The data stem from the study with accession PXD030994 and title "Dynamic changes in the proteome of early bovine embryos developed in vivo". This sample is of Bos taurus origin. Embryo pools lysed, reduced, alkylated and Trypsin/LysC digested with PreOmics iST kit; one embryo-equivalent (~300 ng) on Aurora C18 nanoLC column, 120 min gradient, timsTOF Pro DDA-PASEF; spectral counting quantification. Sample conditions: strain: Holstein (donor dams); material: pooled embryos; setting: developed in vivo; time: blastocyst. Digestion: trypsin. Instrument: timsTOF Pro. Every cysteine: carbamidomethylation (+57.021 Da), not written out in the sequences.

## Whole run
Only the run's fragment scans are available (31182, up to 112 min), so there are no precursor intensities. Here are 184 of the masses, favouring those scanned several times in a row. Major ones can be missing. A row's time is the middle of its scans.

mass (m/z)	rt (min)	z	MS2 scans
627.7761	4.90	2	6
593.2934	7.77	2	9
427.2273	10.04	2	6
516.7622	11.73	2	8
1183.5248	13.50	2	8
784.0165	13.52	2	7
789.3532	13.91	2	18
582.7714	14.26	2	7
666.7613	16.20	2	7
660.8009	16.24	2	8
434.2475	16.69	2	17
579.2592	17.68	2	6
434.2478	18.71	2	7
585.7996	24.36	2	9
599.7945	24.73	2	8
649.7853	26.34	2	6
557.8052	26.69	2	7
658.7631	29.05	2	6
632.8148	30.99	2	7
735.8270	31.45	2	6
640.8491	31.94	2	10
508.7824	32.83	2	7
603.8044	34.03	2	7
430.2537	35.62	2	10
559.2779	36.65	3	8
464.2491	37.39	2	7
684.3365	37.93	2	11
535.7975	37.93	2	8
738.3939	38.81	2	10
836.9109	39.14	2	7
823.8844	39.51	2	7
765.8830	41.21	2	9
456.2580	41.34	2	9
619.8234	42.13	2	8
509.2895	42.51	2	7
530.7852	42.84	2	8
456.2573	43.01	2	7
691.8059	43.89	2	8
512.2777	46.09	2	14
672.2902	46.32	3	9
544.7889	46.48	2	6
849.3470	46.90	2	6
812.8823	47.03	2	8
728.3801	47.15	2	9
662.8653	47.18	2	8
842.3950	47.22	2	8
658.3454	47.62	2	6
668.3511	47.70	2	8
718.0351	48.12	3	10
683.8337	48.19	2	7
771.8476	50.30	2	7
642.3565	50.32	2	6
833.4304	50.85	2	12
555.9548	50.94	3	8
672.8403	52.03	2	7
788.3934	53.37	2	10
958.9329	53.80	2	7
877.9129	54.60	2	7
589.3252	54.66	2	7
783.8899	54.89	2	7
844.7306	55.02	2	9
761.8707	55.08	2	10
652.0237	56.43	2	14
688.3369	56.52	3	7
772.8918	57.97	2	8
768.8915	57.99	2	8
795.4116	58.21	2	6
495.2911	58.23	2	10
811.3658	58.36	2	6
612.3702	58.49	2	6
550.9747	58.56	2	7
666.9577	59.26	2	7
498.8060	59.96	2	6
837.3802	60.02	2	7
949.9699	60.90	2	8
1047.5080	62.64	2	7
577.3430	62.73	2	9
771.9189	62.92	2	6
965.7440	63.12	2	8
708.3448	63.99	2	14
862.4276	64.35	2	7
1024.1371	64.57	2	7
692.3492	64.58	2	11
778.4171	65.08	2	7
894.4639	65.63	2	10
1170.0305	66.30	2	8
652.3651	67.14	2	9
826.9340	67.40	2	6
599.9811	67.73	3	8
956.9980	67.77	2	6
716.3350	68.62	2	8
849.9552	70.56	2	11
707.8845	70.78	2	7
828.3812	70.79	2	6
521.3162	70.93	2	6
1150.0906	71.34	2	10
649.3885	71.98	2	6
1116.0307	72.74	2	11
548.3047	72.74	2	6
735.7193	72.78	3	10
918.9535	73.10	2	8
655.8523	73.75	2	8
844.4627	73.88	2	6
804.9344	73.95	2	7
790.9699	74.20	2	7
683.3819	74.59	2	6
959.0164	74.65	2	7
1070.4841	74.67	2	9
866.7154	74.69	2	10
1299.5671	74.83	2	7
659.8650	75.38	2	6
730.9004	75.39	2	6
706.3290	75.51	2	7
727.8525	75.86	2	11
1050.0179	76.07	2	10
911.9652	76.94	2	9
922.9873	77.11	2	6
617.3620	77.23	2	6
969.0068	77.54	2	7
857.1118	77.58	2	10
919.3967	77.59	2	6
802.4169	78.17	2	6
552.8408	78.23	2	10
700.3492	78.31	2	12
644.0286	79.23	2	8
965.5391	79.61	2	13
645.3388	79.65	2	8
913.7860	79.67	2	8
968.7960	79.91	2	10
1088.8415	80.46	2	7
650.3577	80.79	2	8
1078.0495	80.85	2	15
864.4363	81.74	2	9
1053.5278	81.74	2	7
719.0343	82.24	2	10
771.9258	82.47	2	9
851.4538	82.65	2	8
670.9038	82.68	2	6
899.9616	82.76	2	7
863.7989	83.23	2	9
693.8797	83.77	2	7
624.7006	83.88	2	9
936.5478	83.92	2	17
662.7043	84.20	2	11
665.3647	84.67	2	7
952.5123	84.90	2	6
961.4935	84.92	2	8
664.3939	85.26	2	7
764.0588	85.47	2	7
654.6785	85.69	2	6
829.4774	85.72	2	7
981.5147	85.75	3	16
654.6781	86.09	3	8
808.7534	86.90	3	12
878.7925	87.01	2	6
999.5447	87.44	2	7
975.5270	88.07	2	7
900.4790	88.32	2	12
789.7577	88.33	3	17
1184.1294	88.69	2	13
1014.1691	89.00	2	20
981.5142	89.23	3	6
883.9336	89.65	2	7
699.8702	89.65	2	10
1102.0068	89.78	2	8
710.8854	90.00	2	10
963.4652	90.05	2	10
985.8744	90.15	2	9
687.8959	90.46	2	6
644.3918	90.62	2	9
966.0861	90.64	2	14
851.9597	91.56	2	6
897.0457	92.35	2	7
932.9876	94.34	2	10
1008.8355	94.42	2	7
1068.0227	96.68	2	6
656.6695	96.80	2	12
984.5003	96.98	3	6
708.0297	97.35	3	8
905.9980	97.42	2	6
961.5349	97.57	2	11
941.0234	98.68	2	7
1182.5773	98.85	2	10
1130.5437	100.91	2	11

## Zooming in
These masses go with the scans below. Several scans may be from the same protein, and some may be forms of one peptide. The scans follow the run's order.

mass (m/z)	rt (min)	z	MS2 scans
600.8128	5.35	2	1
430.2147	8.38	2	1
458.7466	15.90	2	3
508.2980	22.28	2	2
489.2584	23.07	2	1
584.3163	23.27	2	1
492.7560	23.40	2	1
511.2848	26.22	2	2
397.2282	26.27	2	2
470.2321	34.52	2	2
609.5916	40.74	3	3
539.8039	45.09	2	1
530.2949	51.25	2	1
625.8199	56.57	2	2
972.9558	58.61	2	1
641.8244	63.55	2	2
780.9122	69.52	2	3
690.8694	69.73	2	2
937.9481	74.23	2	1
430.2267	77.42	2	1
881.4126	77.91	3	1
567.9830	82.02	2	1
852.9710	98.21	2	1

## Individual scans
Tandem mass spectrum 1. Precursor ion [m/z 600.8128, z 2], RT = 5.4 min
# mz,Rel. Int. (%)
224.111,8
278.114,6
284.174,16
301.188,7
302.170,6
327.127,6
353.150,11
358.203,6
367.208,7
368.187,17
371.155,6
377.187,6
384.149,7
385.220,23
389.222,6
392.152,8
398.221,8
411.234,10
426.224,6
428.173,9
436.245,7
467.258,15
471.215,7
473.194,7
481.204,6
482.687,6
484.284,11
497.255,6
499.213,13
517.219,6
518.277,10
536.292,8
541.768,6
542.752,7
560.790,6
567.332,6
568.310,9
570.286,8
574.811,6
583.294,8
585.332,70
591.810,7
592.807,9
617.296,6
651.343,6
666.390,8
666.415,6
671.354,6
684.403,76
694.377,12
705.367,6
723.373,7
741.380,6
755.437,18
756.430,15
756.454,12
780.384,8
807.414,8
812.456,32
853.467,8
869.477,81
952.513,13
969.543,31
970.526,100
First choice: ETTGGAVTVTHK
Assignment confidence: very high, 99%
Labelled peaks: y2 at 284.174 | TVT internal at 302.170 | y3-H2O at 367.208 | y3-NH3 at 368.187 | b4-H2O at 371.155 | y3 at 385.220 | y8-NH3++ at 398.221 | b5-H2O at 428.173 | y4-NH3 at 467.258 | y4 at 484.284 | b6-H2O at 499.213 | b6 at 517.219 | y11++ at 536.292 | y5-H2O at 567.332 | y5-NH3 at 568.310 | y5 at 585.332 | prec-H2O++ at 591.810 | y6-H2O at 666.390 | y6 at 684.403 | y7 at 755.437 | y8 at 812.456 | y9 at 869.477 | y10-H2O at 952.513 | y10 at 970.526

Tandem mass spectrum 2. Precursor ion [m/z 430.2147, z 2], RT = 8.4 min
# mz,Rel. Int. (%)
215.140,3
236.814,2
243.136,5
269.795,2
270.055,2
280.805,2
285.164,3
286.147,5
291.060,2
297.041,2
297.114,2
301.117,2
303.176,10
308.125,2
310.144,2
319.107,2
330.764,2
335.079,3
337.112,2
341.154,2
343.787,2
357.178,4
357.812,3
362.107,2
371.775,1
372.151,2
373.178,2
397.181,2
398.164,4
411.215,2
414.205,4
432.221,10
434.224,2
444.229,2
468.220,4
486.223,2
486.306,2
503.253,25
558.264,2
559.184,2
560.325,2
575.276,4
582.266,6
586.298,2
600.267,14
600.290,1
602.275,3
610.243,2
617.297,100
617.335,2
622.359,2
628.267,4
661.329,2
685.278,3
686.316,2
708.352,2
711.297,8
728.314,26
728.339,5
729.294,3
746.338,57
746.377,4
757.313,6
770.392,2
First choice: LENAEGAR
Assignment confidence: very high, 99%
Labelled peaks: a2 at 215.140 | b2 at 243.136 | y3-H2O at 285.164 | y3-NH3 at 286.147 | y3 at 303.176 | b3 at 357.178 | NAEG internal at 372.151 | y4-H2O at 414.205 | y4 at 432.221 | y5-NH3 at 486.223 | y5 at 503.253 | y6-NH3 at 600.267 | y6 at 617.297 | y7-H2O at 728.339 | y7 at 746.338

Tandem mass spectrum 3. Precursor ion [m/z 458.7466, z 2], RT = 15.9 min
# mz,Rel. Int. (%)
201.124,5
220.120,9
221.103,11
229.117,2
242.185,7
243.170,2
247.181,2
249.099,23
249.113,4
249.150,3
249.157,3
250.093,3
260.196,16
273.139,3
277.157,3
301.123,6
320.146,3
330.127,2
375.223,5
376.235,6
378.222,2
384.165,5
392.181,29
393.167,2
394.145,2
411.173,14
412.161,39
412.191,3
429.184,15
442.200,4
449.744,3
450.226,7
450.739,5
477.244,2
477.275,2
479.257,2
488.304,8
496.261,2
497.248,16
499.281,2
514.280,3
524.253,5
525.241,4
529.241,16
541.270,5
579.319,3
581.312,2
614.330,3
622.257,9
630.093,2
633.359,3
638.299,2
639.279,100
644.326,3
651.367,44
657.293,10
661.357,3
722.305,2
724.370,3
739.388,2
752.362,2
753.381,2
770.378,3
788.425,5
First choice: QHYIDLK
Assignment confidence: very high, 99%
Labelled peaks: ID-CO internal at 201.124 | ID internal at 229.117 | y2-H2O at 242.185 | y2-NH3 at 243.170 | b2-NH3 at 249.099 | y2 at 260.196 | b5-H2O++ at 320.146 | y3 at 375.223 | YID internal at 392.181 | b3-H2O at 411.173 | b3-NH3 at 412.161 | b3 at 429.184 | prec-H2O++ at 449.744 | prec-NH3++ at 450.226 | y4 at 488.304 | b4-H2O at 524.253 | b4-NH3 at 525.241 | HYID internal at 529.241 | y5-H2O at 633.359 | b5-H2O at 639.279 | y5 at 651.367 | b5 at 657.293 | b6-H2O at 752.362 | b6 at 770.378 | y6 at 788.425

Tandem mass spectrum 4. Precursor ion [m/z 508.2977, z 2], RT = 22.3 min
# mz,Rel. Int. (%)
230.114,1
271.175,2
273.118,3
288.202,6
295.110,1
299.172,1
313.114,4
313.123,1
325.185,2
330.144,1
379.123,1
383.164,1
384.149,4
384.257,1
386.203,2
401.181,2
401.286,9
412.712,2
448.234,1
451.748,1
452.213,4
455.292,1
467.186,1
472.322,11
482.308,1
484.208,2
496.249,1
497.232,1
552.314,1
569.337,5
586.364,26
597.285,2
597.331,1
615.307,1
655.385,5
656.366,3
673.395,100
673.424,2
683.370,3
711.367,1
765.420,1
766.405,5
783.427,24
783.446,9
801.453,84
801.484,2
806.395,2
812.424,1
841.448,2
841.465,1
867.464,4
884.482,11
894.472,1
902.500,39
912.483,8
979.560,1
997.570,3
First choice: LTQSNAILR
Assignment confidence: very high, 99%
Labelled peaks: TQ internal at 230.114 | y2-NH3 at 271.175 | SNA internal at 273.118 | y2 at 288.202 | NAI internal at 299.172 | b3-H2O at 325.185 | y3-NH3 at 384.257 | SNAI internal at 386.203 | y3 at 401.286 | y4-NH3 at 455.292 | y4 at 472.322 | y5-NH3 at 569.337 | y5 at 586.364 | b6 at 615.307 | y6-H2O at 655.385 | y6-NH3 at 656.366 | y6 at 673.395 | b7-NH3 at 711.367 | y7-H2O at 783.446 | y7 at 801.453 | b8 at 841.465 | y8-H2O at 884.482 | y8 at 902.500

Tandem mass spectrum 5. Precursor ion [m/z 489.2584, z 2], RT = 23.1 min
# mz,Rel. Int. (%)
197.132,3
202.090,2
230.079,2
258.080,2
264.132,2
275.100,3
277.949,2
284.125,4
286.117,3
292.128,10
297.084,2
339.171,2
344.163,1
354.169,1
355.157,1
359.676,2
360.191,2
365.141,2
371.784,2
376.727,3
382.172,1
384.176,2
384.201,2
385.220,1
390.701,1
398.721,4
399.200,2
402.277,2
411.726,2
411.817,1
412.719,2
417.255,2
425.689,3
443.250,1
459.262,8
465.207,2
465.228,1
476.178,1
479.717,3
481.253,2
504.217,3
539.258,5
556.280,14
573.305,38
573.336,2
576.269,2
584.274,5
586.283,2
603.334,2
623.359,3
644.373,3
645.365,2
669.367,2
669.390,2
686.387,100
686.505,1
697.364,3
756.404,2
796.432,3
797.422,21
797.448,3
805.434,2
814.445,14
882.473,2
First choice: YQLNGNIR
Assignment confidence: very high, 99%
Labelled peaks: a2 at 264.132 | b2-NH3 at 275.100 | b2 at 292.128 | y4 at 459.262 | y5-NH3 at 556.280 | y5 at 573.305 | b5 at 576.269 | y6-NH3 at 669.367 | y6 at 686.387 | y7-NH3 at 797.422 | y7 at 814.445

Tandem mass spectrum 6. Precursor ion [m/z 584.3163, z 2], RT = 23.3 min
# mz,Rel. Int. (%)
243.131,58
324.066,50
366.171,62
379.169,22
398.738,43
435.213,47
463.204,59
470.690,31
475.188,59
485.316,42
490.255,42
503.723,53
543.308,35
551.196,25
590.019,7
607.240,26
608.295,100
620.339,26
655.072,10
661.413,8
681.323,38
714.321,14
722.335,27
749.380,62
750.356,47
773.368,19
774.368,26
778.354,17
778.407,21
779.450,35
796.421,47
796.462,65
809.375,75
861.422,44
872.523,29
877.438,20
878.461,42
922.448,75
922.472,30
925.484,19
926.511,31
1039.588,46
First choice: ELEHVNSIVK
Assignment confidence: very high, 98%
Labelled peaks: b2 at 243.131 | y7++ at 398.738 | y5-NH3 at 543.308 | b5 at 608.295 | b6 at 722.335 | y7-NH3 at 779.450 | y7 at 796.462 | b7 at 809.375 | b8 at 922.472

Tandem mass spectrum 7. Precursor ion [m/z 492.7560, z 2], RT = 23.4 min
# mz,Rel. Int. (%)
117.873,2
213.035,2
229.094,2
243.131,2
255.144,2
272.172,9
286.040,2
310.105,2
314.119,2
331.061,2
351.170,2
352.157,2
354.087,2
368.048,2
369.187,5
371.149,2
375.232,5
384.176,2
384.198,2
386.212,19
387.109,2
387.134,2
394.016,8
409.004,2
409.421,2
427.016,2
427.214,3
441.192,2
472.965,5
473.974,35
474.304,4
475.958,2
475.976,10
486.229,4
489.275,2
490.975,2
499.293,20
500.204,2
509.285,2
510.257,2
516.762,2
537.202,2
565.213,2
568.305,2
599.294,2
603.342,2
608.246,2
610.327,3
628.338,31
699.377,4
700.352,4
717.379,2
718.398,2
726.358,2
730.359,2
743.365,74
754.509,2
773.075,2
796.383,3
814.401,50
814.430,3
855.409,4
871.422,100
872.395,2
First choice: LGADEINPR
Assignment confidence: very high, 99%
Labelled peaks: EI internal at 243.131 | y2-NH3 at 255.144 | y2 at 272.172 | y3-NH3 at 369.187 | y3 at 386.212 | y8-H2O++ at 427.214 | y4 at 499.293 | b6 at 599.294 | y5-H2O at 610.327 | y5 at 628.338 | y6 at 743.365 | y7-H2O at 796.383 | y7 at 814.401 | y8 at 871.422

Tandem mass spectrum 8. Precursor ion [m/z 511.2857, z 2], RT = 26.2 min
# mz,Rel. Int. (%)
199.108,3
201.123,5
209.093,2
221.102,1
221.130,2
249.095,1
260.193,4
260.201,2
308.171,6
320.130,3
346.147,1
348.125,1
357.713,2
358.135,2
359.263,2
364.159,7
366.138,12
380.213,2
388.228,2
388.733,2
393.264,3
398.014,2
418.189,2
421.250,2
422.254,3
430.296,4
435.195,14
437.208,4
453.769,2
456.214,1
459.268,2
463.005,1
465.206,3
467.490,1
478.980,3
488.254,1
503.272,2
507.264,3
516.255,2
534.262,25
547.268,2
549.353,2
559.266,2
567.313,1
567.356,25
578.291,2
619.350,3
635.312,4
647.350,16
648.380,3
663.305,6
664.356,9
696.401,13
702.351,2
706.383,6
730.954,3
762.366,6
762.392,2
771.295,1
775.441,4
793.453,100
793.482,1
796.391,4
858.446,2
First choice: DLPEHAVLK
Assignment confidence: very high, 99%
Labelled peaks: a2 at 201.123 | y2 at 260.193 | HAV internal at 308.171 | PEH-H2O internal at 346.147 | y3 at 359.263 | PEH internal at 364.159 | y7-H2O++ at 388.228 | HAVL internal at 421.250 | y4 at 430.296 | PEHA internal at 435.195 | b4-H2O at 437.208 | y8++ at 453.769 | PEHAV internal at 534.262 | y5 at 567.356 | a6 at 635.312 | b6 at 663.305 | y6 at 696.401 | b7 at 762.366 | y7-H2O at 775.441 | y7 at 793.453

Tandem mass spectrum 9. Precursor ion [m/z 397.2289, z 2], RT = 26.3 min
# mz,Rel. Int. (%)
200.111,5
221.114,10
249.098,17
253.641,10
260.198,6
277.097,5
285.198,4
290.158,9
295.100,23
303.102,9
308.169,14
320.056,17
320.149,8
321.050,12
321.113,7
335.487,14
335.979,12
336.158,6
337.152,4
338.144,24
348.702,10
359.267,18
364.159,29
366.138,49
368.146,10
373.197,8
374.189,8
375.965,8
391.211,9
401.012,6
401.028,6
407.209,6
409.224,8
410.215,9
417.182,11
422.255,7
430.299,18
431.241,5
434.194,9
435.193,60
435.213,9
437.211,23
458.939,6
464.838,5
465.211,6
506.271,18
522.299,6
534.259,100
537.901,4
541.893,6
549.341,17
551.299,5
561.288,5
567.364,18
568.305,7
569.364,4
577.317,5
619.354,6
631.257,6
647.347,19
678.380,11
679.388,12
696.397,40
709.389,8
Compared with scan 8, this peptide measures about 228.11 Da lighter. Recurring here: that scan's y2, y3, y4, y5 and y6. Shifted by that mass: scan 8's b6 to 435.193 (b4 here), b7 to 534.259 (b5 here).
First choice: PEHAVLK
Assignment confidence: very high, 99%
Labelled peaks: y2 at 260.198 | HAV internal at 308.169 | a3 at 336.158 | EHA internal at 338.144 | y6++ at 348.702 | y3 at 359.267 | b3 at 364.159 | b4-H2O at 417.182 | y4 at 430.299 | b4 at 435.193 | EHAV internal at 437.211 | a5 at 506.271 | b5 at 534.259 | y5 at 567.364 | a6 at 619.354 | b6 at 647.347 | y6-H2O at 678.380 | y6 at 696.397

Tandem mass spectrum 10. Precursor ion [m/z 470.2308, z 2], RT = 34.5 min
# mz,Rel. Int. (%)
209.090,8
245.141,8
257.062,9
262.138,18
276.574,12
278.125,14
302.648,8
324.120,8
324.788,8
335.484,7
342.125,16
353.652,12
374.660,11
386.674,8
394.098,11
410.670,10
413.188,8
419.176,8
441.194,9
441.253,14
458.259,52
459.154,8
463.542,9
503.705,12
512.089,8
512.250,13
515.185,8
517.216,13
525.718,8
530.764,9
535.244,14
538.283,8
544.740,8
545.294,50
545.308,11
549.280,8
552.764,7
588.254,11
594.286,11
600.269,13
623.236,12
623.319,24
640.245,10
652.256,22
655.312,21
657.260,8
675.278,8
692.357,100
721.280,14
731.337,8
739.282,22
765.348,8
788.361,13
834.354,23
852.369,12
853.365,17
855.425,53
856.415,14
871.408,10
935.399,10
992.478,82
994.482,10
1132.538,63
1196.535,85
First choice: none found

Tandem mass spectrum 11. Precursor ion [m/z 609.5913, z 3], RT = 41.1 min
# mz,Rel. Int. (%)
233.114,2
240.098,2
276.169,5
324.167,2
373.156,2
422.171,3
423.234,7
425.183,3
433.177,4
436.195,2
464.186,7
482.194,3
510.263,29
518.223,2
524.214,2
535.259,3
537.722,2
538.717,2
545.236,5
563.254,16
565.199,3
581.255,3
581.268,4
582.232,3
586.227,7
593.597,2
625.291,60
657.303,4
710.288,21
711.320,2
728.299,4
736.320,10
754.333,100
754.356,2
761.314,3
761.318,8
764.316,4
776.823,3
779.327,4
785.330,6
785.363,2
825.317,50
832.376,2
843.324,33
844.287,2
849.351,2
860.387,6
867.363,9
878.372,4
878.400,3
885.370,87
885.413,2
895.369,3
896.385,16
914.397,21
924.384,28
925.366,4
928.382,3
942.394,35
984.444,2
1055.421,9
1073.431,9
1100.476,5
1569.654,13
First choice: EQSHVM[Oxidation]DVMEDSFTR
Assignment confidence: very high, 99%
Labelled peaks: b2-H2O at 240.098 | y2 at 276.169 | SHV internal at 324.167 | b7++ at 422.171 | y3 at 423.234 | b4-H2O at 464.186 | b4 at 482.194 | y4 at 510.263 | b5-H2O at 563.254 | b5 at 581.268 | y5 at 625.291 | b6-H2O at 710.288 | b6 at 728.299 | y6-H2O at 736.320 | y6 at 754.333 | y13-NH3++ at 776.823 | b7-CH4SO at 779.327 | y13++ at 785.330 | b7-H2O at 825.317 | b7 at 843.324 | y14++ at 849.351 | y7-H2O at 867.363 | b8-CH4SO at 878.400 | y7 at 885.370 | a8 at 914.397 | b8-H2O at 924.384 | b8-NH3 at 925.366 | b8 at 942.394 | y8 at 984.444 | b9-H2O at 1055.421 | b9 at 1073.431 | y13 at 1569.654

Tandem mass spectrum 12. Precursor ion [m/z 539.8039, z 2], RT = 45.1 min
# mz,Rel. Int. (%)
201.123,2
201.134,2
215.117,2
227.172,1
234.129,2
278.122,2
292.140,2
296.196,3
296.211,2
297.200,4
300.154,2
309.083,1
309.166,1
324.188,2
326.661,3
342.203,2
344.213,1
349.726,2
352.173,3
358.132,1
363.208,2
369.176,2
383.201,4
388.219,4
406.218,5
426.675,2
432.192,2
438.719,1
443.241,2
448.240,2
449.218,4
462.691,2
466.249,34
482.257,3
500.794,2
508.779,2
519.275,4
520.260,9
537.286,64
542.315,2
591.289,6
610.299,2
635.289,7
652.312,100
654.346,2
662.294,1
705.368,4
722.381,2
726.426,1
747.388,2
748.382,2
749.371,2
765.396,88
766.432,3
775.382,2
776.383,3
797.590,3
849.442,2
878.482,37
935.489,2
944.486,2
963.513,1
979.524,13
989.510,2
First choice: LLSLWGFSR
Assignment confidence: low, 60%
Lower-ranked matches: SIILM[Oxidation]MKAR - very low, 5%
The evidence is split between these peptides.
Labelled peaks, assuming the first: LS internal at 201.123 | b2 at 227.172 | b3-H2O at 296.196 | y5++ at 326.661 | y6++ at 383.201 | y5-NH3 at 635.289 | y5 at 652.312 | y6-H2O at 747.388 | y6 at 765.396

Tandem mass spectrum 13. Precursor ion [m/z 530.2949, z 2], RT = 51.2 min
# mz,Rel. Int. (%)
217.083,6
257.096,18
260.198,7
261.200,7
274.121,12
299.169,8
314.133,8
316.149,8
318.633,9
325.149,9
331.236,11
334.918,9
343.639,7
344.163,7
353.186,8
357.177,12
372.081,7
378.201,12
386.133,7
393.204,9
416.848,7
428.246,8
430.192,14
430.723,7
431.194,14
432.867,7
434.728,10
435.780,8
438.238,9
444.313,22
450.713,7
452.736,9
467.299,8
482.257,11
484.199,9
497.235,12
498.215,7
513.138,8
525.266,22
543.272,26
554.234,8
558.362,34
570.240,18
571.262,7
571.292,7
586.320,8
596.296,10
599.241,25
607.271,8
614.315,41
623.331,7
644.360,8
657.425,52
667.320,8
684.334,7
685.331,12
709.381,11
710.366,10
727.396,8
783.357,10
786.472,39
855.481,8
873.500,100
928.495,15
First choice: WSEVNIAIK
Assignment confidence: very high, 99%
Labelled peaks: y2 at 260.198 | b2 at 274.121 | NIA internal at 299.169 | SEV internal at 316.149 | y3 at 331.236 | y8-H2O++ at 428.246 | SEVN internal at 430.192 | y4 at 444.313 | y5 at 558.362 | b5-NH3 at 599.241 | y6 at 657.425 | b7-NH3 at 783.357 | y7 at 786.472 | y8-H2O at 855.481 | y8 at 873.500

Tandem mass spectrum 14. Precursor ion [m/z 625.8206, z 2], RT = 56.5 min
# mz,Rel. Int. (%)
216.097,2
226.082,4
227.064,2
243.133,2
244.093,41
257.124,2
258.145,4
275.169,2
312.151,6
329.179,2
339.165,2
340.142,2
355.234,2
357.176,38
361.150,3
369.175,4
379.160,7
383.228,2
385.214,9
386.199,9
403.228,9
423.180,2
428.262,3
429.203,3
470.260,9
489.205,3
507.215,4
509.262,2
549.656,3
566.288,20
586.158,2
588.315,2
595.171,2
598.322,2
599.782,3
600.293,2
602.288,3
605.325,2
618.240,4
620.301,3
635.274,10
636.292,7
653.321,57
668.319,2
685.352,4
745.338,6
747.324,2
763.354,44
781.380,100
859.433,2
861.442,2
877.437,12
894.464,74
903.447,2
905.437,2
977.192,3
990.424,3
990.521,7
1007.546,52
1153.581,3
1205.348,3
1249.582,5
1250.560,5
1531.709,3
First choice: DQLLQSYQQK
Assignment confidence: very high, 99%
Labelled peaks: a2 at 216.097 | b2-H2O at 226.082 | b2-NH3 at 227.064 | b2 at 244.093 | QQ internal at 257.124 | y2-NH3 at 258.145 | y2 at 275.169 | a3 at 329.179 | b3-H2O at 339.165 | QLL internal at 355.234 | b3 at 357.176 | QSY-H2O internal at 361.150 | QSY internal at 379.160 | y3-NH3 at 386.199 | y3 at 403.228 | b4 at 470.260 | QSYQ internal at 507.215 | y4 at 566.288 | b5 at 598.322 | y5-NH3 at 636.292 | y5 at 653.321 | b6-NH3 at 668.319 | b6 at 685.352 | y6 at 781.380 | y7-NH3 at 877.437 | y7 at 894.464 | y8-NH3 at 990.521 | y8 at 1007.546

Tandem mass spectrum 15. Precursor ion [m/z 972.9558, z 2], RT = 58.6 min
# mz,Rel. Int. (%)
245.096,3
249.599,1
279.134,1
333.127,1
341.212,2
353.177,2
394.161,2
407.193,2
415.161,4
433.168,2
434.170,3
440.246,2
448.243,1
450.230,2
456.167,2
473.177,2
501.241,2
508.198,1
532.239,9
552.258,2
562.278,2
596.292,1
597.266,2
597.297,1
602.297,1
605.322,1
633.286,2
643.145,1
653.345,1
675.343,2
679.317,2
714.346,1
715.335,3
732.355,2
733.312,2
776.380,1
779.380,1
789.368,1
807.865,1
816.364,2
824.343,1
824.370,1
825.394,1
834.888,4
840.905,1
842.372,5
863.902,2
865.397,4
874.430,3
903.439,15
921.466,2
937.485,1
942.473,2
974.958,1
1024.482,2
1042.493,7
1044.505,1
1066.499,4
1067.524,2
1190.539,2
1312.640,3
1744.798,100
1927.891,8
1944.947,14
First choice: SIPM[Oxidation]STVFYPSDGVATEK
Assignment confidence: high, 90%
Labelled peaks: PM[Oxidation] internal at 245.096 | y4 at 448.243 | b5 at 532.239 | b6 at 633.286 | b7-H2O at 714.346 | b7 at 732.355 | y8-NH3 at 789.368 | y15++ at 824.370 | y16-H2O++ at 863.902 | y9 at 903.439 | b9-H2O at 1024.482 | b9 at 1042.493 | y10 at 1066.499 | y12 at 1312.640 | y16 at 1744.798

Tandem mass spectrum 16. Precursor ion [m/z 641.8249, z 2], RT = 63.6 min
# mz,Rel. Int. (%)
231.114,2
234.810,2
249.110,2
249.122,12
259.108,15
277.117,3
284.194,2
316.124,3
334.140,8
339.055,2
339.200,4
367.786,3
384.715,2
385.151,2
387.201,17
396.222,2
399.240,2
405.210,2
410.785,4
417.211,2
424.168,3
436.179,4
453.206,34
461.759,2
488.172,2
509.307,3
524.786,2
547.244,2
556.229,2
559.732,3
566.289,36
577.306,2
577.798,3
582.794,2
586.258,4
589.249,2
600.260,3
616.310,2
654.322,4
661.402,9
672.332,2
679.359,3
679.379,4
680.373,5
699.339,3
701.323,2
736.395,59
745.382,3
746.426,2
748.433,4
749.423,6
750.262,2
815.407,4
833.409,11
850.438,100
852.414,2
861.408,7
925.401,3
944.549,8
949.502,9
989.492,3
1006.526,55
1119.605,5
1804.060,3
First choice: EFGVNGLIYDR
Assignment confidence: very high, 99%
Labelled peaks: a2 at 249.122 | b2-H2O at 259.108 | b2 at 277.117 | GLI internal at 284.194 | b3-H2O at 316.124 | b3 at 334.140 | y7-NH3++ at 417.211 | y3-NH3 at 436.179 | y3 at 453.206 | b5 at 547.244 | y4 at 566.289 | y10++ at 577.306 | b6-H2O at 586.258 | y5 at 679.379 | b7-H2O at 699.339 | y6 at 736.395 | y7-NH3 at 833.409 | y7 at 850.438 | y8 at 949.502 | y9-NH3 at 989.492 | y9 at 1006.526

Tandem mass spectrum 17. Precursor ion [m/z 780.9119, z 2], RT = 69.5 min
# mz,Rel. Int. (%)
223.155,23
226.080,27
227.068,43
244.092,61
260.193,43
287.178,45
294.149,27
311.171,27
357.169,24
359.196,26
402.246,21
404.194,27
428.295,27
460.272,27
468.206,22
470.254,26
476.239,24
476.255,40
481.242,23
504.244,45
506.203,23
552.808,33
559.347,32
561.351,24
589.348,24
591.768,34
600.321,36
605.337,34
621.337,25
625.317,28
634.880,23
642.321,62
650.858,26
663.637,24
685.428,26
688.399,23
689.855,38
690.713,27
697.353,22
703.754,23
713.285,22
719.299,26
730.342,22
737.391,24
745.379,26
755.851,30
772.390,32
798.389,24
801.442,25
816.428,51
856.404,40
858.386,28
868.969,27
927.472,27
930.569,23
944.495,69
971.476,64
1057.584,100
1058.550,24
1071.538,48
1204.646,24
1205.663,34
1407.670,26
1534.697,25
First choice: ENIFLQEQVAELK
Assignment confidence: very high, 99%
Labelled peaks: b2-H2O at 226.080 | b2-NH3 at 227.068 | b2 at 244.092 | y2 at 260.193 | b3 at 357.169 | y4 at 460.272 | b4 at 504.244 | y5 at 559.347 | y11-NH3++ at 650.858 | b6 at 745.379 | prec-NH3++ at 772.390 | y7 at 816.428 | b7-H2O at 856.404 | y8-NH3 at 927.472 | y8 at 944.495 | y9 at 1057.584 | y10 at 1204.646

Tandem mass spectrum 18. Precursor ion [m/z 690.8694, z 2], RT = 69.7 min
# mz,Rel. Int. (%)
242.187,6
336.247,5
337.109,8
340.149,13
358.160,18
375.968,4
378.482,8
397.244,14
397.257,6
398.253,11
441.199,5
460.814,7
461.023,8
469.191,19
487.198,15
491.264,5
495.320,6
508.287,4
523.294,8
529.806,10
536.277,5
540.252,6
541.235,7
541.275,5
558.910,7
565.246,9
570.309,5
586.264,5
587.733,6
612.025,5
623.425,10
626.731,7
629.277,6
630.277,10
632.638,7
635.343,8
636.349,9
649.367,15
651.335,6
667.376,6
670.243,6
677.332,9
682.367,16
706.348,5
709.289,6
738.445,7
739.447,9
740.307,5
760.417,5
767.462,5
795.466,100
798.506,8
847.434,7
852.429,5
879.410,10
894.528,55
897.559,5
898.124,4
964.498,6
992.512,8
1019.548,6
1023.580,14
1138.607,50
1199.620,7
First choice: EIDEVGDLLHLK
Assignment confidence: very high, 99%
Labelled peaks: y2-H2O at 242.187 | b3-H2O at 340.149 | b3 at 358.160 | y3 at 397.257 | b4-H2O at 469.191 | b4 at 487.198 | b5 at 586.264 | y5 at 623.425 | prec-NH3++ at 682.367 | y6 at 738.445 | b7-H2O at 740.307 | y7 at 795.466 | y8 at 894.528 | y9 at 1023.580 | y10 at 1138.607

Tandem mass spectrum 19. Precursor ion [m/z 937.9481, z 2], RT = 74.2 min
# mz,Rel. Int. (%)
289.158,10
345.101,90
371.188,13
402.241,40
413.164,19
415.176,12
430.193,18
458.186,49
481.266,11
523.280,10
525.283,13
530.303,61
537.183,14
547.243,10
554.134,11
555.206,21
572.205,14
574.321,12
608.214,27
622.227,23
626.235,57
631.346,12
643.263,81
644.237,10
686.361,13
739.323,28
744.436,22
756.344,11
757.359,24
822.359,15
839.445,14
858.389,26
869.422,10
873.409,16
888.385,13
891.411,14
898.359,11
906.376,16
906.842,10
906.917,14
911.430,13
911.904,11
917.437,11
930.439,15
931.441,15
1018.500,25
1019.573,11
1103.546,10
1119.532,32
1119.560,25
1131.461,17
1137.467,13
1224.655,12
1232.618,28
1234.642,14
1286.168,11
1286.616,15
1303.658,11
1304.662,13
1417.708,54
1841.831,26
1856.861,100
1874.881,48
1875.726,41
First choice: DDNINALTNCITQLNR
Assignment confidence: very high, 99%
Labelled peaks: y2 at 289.158 | b3 at 345.101 | y3 at 402.241 | a4 at 430.193 | b4 at 458.186 | y4 at 530.303 | b5-NH3 at 555.206 | b6-NH3 at 626.235 | y5 at 631.346 | b6 at 643.263 | b7-NH3 at 739.323 | y6 at 744.436 | b7 at 756.344 | y8 at 1018.500 | y9 at 1119.560 | b10 at 1131.461 | y10 at 1232.618 | y11 at 1303.658 | y11 13C at 1304.662 | y12 at 1417.708 | prec at 1874.881

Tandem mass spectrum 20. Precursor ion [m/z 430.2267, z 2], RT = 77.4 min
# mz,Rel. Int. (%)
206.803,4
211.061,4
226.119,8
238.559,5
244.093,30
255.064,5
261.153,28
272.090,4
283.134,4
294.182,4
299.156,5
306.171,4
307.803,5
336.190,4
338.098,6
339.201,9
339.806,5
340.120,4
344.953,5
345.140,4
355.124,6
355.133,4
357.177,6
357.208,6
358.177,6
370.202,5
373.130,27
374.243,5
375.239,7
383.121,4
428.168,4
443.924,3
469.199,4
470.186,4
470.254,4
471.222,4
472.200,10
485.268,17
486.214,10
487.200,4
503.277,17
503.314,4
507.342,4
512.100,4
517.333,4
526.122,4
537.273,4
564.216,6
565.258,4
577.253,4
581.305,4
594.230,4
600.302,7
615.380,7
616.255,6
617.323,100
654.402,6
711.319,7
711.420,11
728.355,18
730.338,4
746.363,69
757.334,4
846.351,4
First choice: IDQEINK
Assignment confidence: low, 45%
Labelled peaks: y2 at 261.153 | DQE-H2O internal at 355.124 | b3 at 357.177 | y3-NH3 at 357.208 | DQE internal at 373.130 | y3 at 374.243 | y4-H2O at 485.268 | b4 at 486.214 | y4 at 503.277 | y6-H2O at 728.355 | y6 at 746.363

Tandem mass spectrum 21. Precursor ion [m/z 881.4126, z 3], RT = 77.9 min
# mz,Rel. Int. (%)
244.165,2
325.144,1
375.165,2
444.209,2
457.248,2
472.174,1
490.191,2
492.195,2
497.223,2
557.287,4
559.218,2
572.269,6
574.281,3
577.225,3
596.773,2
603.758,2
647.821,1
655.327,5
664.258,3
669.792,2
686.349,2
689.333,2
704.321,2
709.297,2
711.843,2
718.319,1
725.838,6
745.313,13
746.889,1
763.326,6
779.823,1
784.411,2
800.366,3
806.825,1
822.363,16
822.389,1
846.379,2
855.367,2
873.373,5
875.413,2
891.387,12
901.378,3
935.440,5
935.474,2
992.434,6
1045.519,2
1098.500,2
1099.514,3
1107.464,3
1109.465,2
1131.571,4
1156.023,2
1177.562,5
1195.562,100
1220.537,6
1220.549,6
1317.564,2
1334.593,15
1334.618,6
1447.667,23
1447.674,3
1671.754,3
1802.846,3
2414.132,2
First choice: CELSSSVQTDINLPYLTM[Oxidation]DASGPK
Assignment confidence: very high, 99%
Labelled peaks: y2 at 244.165 | a3 at 375.165 | VQTD internal at 444.209 | b4 at 490.191 | b5-H2O at 559.218 | y6 at 574.281 | b5 at 577.225 | b6 at 664.258 | y13++ at 711.843 | b7-H2O at 745.313 | b7 at 763.326 | y8 at 822.363 | b8-H2O at 873.373 | prec-H2O+++ at 875.413 | b8 at 891.387 | y9 at 935.440 | b9 at 992.434 | y10 at 1098.500 | b10 at 1107.464 | y11-CH4SO at 1131.571 | y11-H2O at 1177.562 | y11 at 1195.562 | b11 at 1220.549 | b12-NH3 at 1317.564 | b12 at 1334.593 | b13 at 1447.674 | b16-H2O at 1802.846

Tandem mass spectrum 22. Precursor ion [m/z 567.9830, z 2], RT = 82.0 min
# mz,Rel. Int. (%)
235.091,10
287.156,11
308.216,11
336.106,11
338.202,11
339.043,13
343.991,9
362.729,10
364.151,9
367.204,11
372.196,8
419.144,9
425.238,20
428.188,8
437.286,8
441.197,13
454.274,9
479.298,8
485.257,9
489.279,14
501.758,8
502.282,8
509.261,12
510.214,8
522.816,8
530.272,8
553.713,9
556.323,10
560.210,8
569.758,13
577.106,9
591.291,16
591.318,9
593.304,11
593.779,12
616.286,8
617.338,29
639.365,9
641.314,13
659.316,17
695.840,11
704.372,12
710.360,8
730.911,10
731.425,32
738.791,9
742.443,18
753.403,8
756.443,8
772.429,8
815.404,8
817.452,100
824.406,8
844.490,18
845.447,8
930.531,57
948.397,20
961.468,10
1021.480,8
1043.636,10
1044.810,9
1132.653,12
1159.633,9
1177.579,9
First choice: no reliable match

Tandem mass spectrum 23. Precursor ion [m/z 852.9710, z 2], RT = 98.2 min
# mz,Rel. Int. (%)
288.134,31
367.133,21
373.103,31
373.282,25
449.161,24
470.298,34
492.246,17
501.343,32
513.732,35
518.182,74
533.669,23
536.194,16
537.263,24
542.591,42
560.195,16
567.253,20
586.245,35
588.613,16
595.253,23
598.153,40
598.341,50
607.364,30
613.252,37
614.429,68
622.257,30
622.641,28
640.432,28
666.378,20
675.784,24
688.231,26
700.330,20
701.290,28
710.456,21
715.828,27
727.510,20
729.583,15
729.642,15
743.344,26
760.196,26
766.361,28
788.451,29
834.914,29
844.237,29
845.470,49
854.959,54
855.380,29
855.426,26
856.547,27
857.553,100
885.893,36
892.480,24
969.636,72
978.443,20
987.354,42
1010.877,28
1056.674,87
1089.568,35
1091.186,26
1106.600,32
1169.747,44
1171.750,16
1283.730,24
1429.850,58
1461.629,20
First choice: EFGDSLSLEILQIIK
Assignment confidence: very high, 99%
Labelled peaks: y3 at 373.282 | b4 at 449.161 | y4 at 501.343 | b5-H2O at 518.182 | b5 at 536.194 | y5 at 614.429 | y6 at 727.510 | y14++ at 788.451 | y7 at 856.547 | y8 at 969.636 | b9 at 978.443 | y9 at 1056.674 | y10 at 1169.747

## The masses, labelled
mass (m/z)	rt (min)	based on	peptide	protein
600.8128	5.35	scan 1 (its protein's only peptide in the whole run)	ETTGGAVTVTHK	TNPO3 (rests on one peptide)
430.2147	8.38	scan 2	LENAEGAR	HSPA9
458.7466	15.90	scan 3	QHYIDLK	NME2
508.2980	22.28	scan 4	LTQSNAILR	GSTM3
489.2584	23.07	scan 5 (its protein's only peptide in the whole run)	YQLNGNIR	Ig-like domain-containing protein (A0AAA9TMJ7) (rests on one peptide)
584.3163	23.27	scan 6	ELEHVNSIVK	GOLGA4
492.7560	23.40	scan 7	LGADEINPR	MYO1C
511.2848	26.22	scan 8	DLPEHAVLK	HNRNPU
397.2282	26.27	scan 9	PEHAVLK	HNRNPU
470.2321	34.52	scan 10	unlabelled	-
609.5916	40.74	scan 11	EQSHVM[Oxidation]DVMEDSFTR	CLU
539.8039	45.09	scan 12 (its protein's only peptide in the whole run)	LLSLWGFSR (uncertain)	CIDE-N domain-containing protein (G3N0R6), if the peptide is right (rests on one peptide)
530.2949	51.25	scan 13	WSEVNIAIK	RPIA
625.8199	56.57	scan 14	DQLLQSYQQK	CLU
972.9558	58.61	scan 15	SIPM[Oxidation]STVFYPSDGVATEK	TKT
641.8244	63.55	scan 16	EFGVNGLIYDR	GPCPD1
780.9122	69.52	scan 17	ENIFLQEQVAELK	GOLGA4
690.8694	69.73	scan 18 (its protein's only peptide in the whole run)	EIDEVGDLLHLK	SPTLC2 (rests on one peptide)
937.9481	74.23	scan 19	DDNINALTNCITQLNR	MIA3
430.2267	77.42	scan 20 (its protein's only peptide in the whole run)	IDQEINK (only a guess)	GNA15, if the peptide is right (rests on one peptide)
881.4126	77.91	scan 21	CELSSSVQTDINLPYLTM[Oxidation]DASGPK	HSPA9
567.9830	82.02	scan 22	unlabelled	-
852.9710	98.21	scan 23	EFGDSLSLEILQIIK	SRP68

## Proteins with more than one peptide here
- Scans 2 and 21: 2 peptides of Stress-70 protein, mitochondrial (HSPA9, Q3ZCH0). These scans cover residues 78-85 and 317-340 of its 679 residues.
- Scans 6 and 17: 2 peptides of Golgin A4 (GOLGA4, A0A3Q1N365). These scans cover residues 1197-1209 and 1655-1664 of its 2359 residues.
- Scans 8 and 9: 2 peptides of Heterogeneous nuclear ribonucleoprotein U (HNRNPU, A2VDN7). These scans cover residues 627-635 of its 825 residues.
- Scans 11 and 14: 2 peptides of Clusterin (CLU, P17697). These scans cover residues 162-176 and 334-343 of its 439 residues.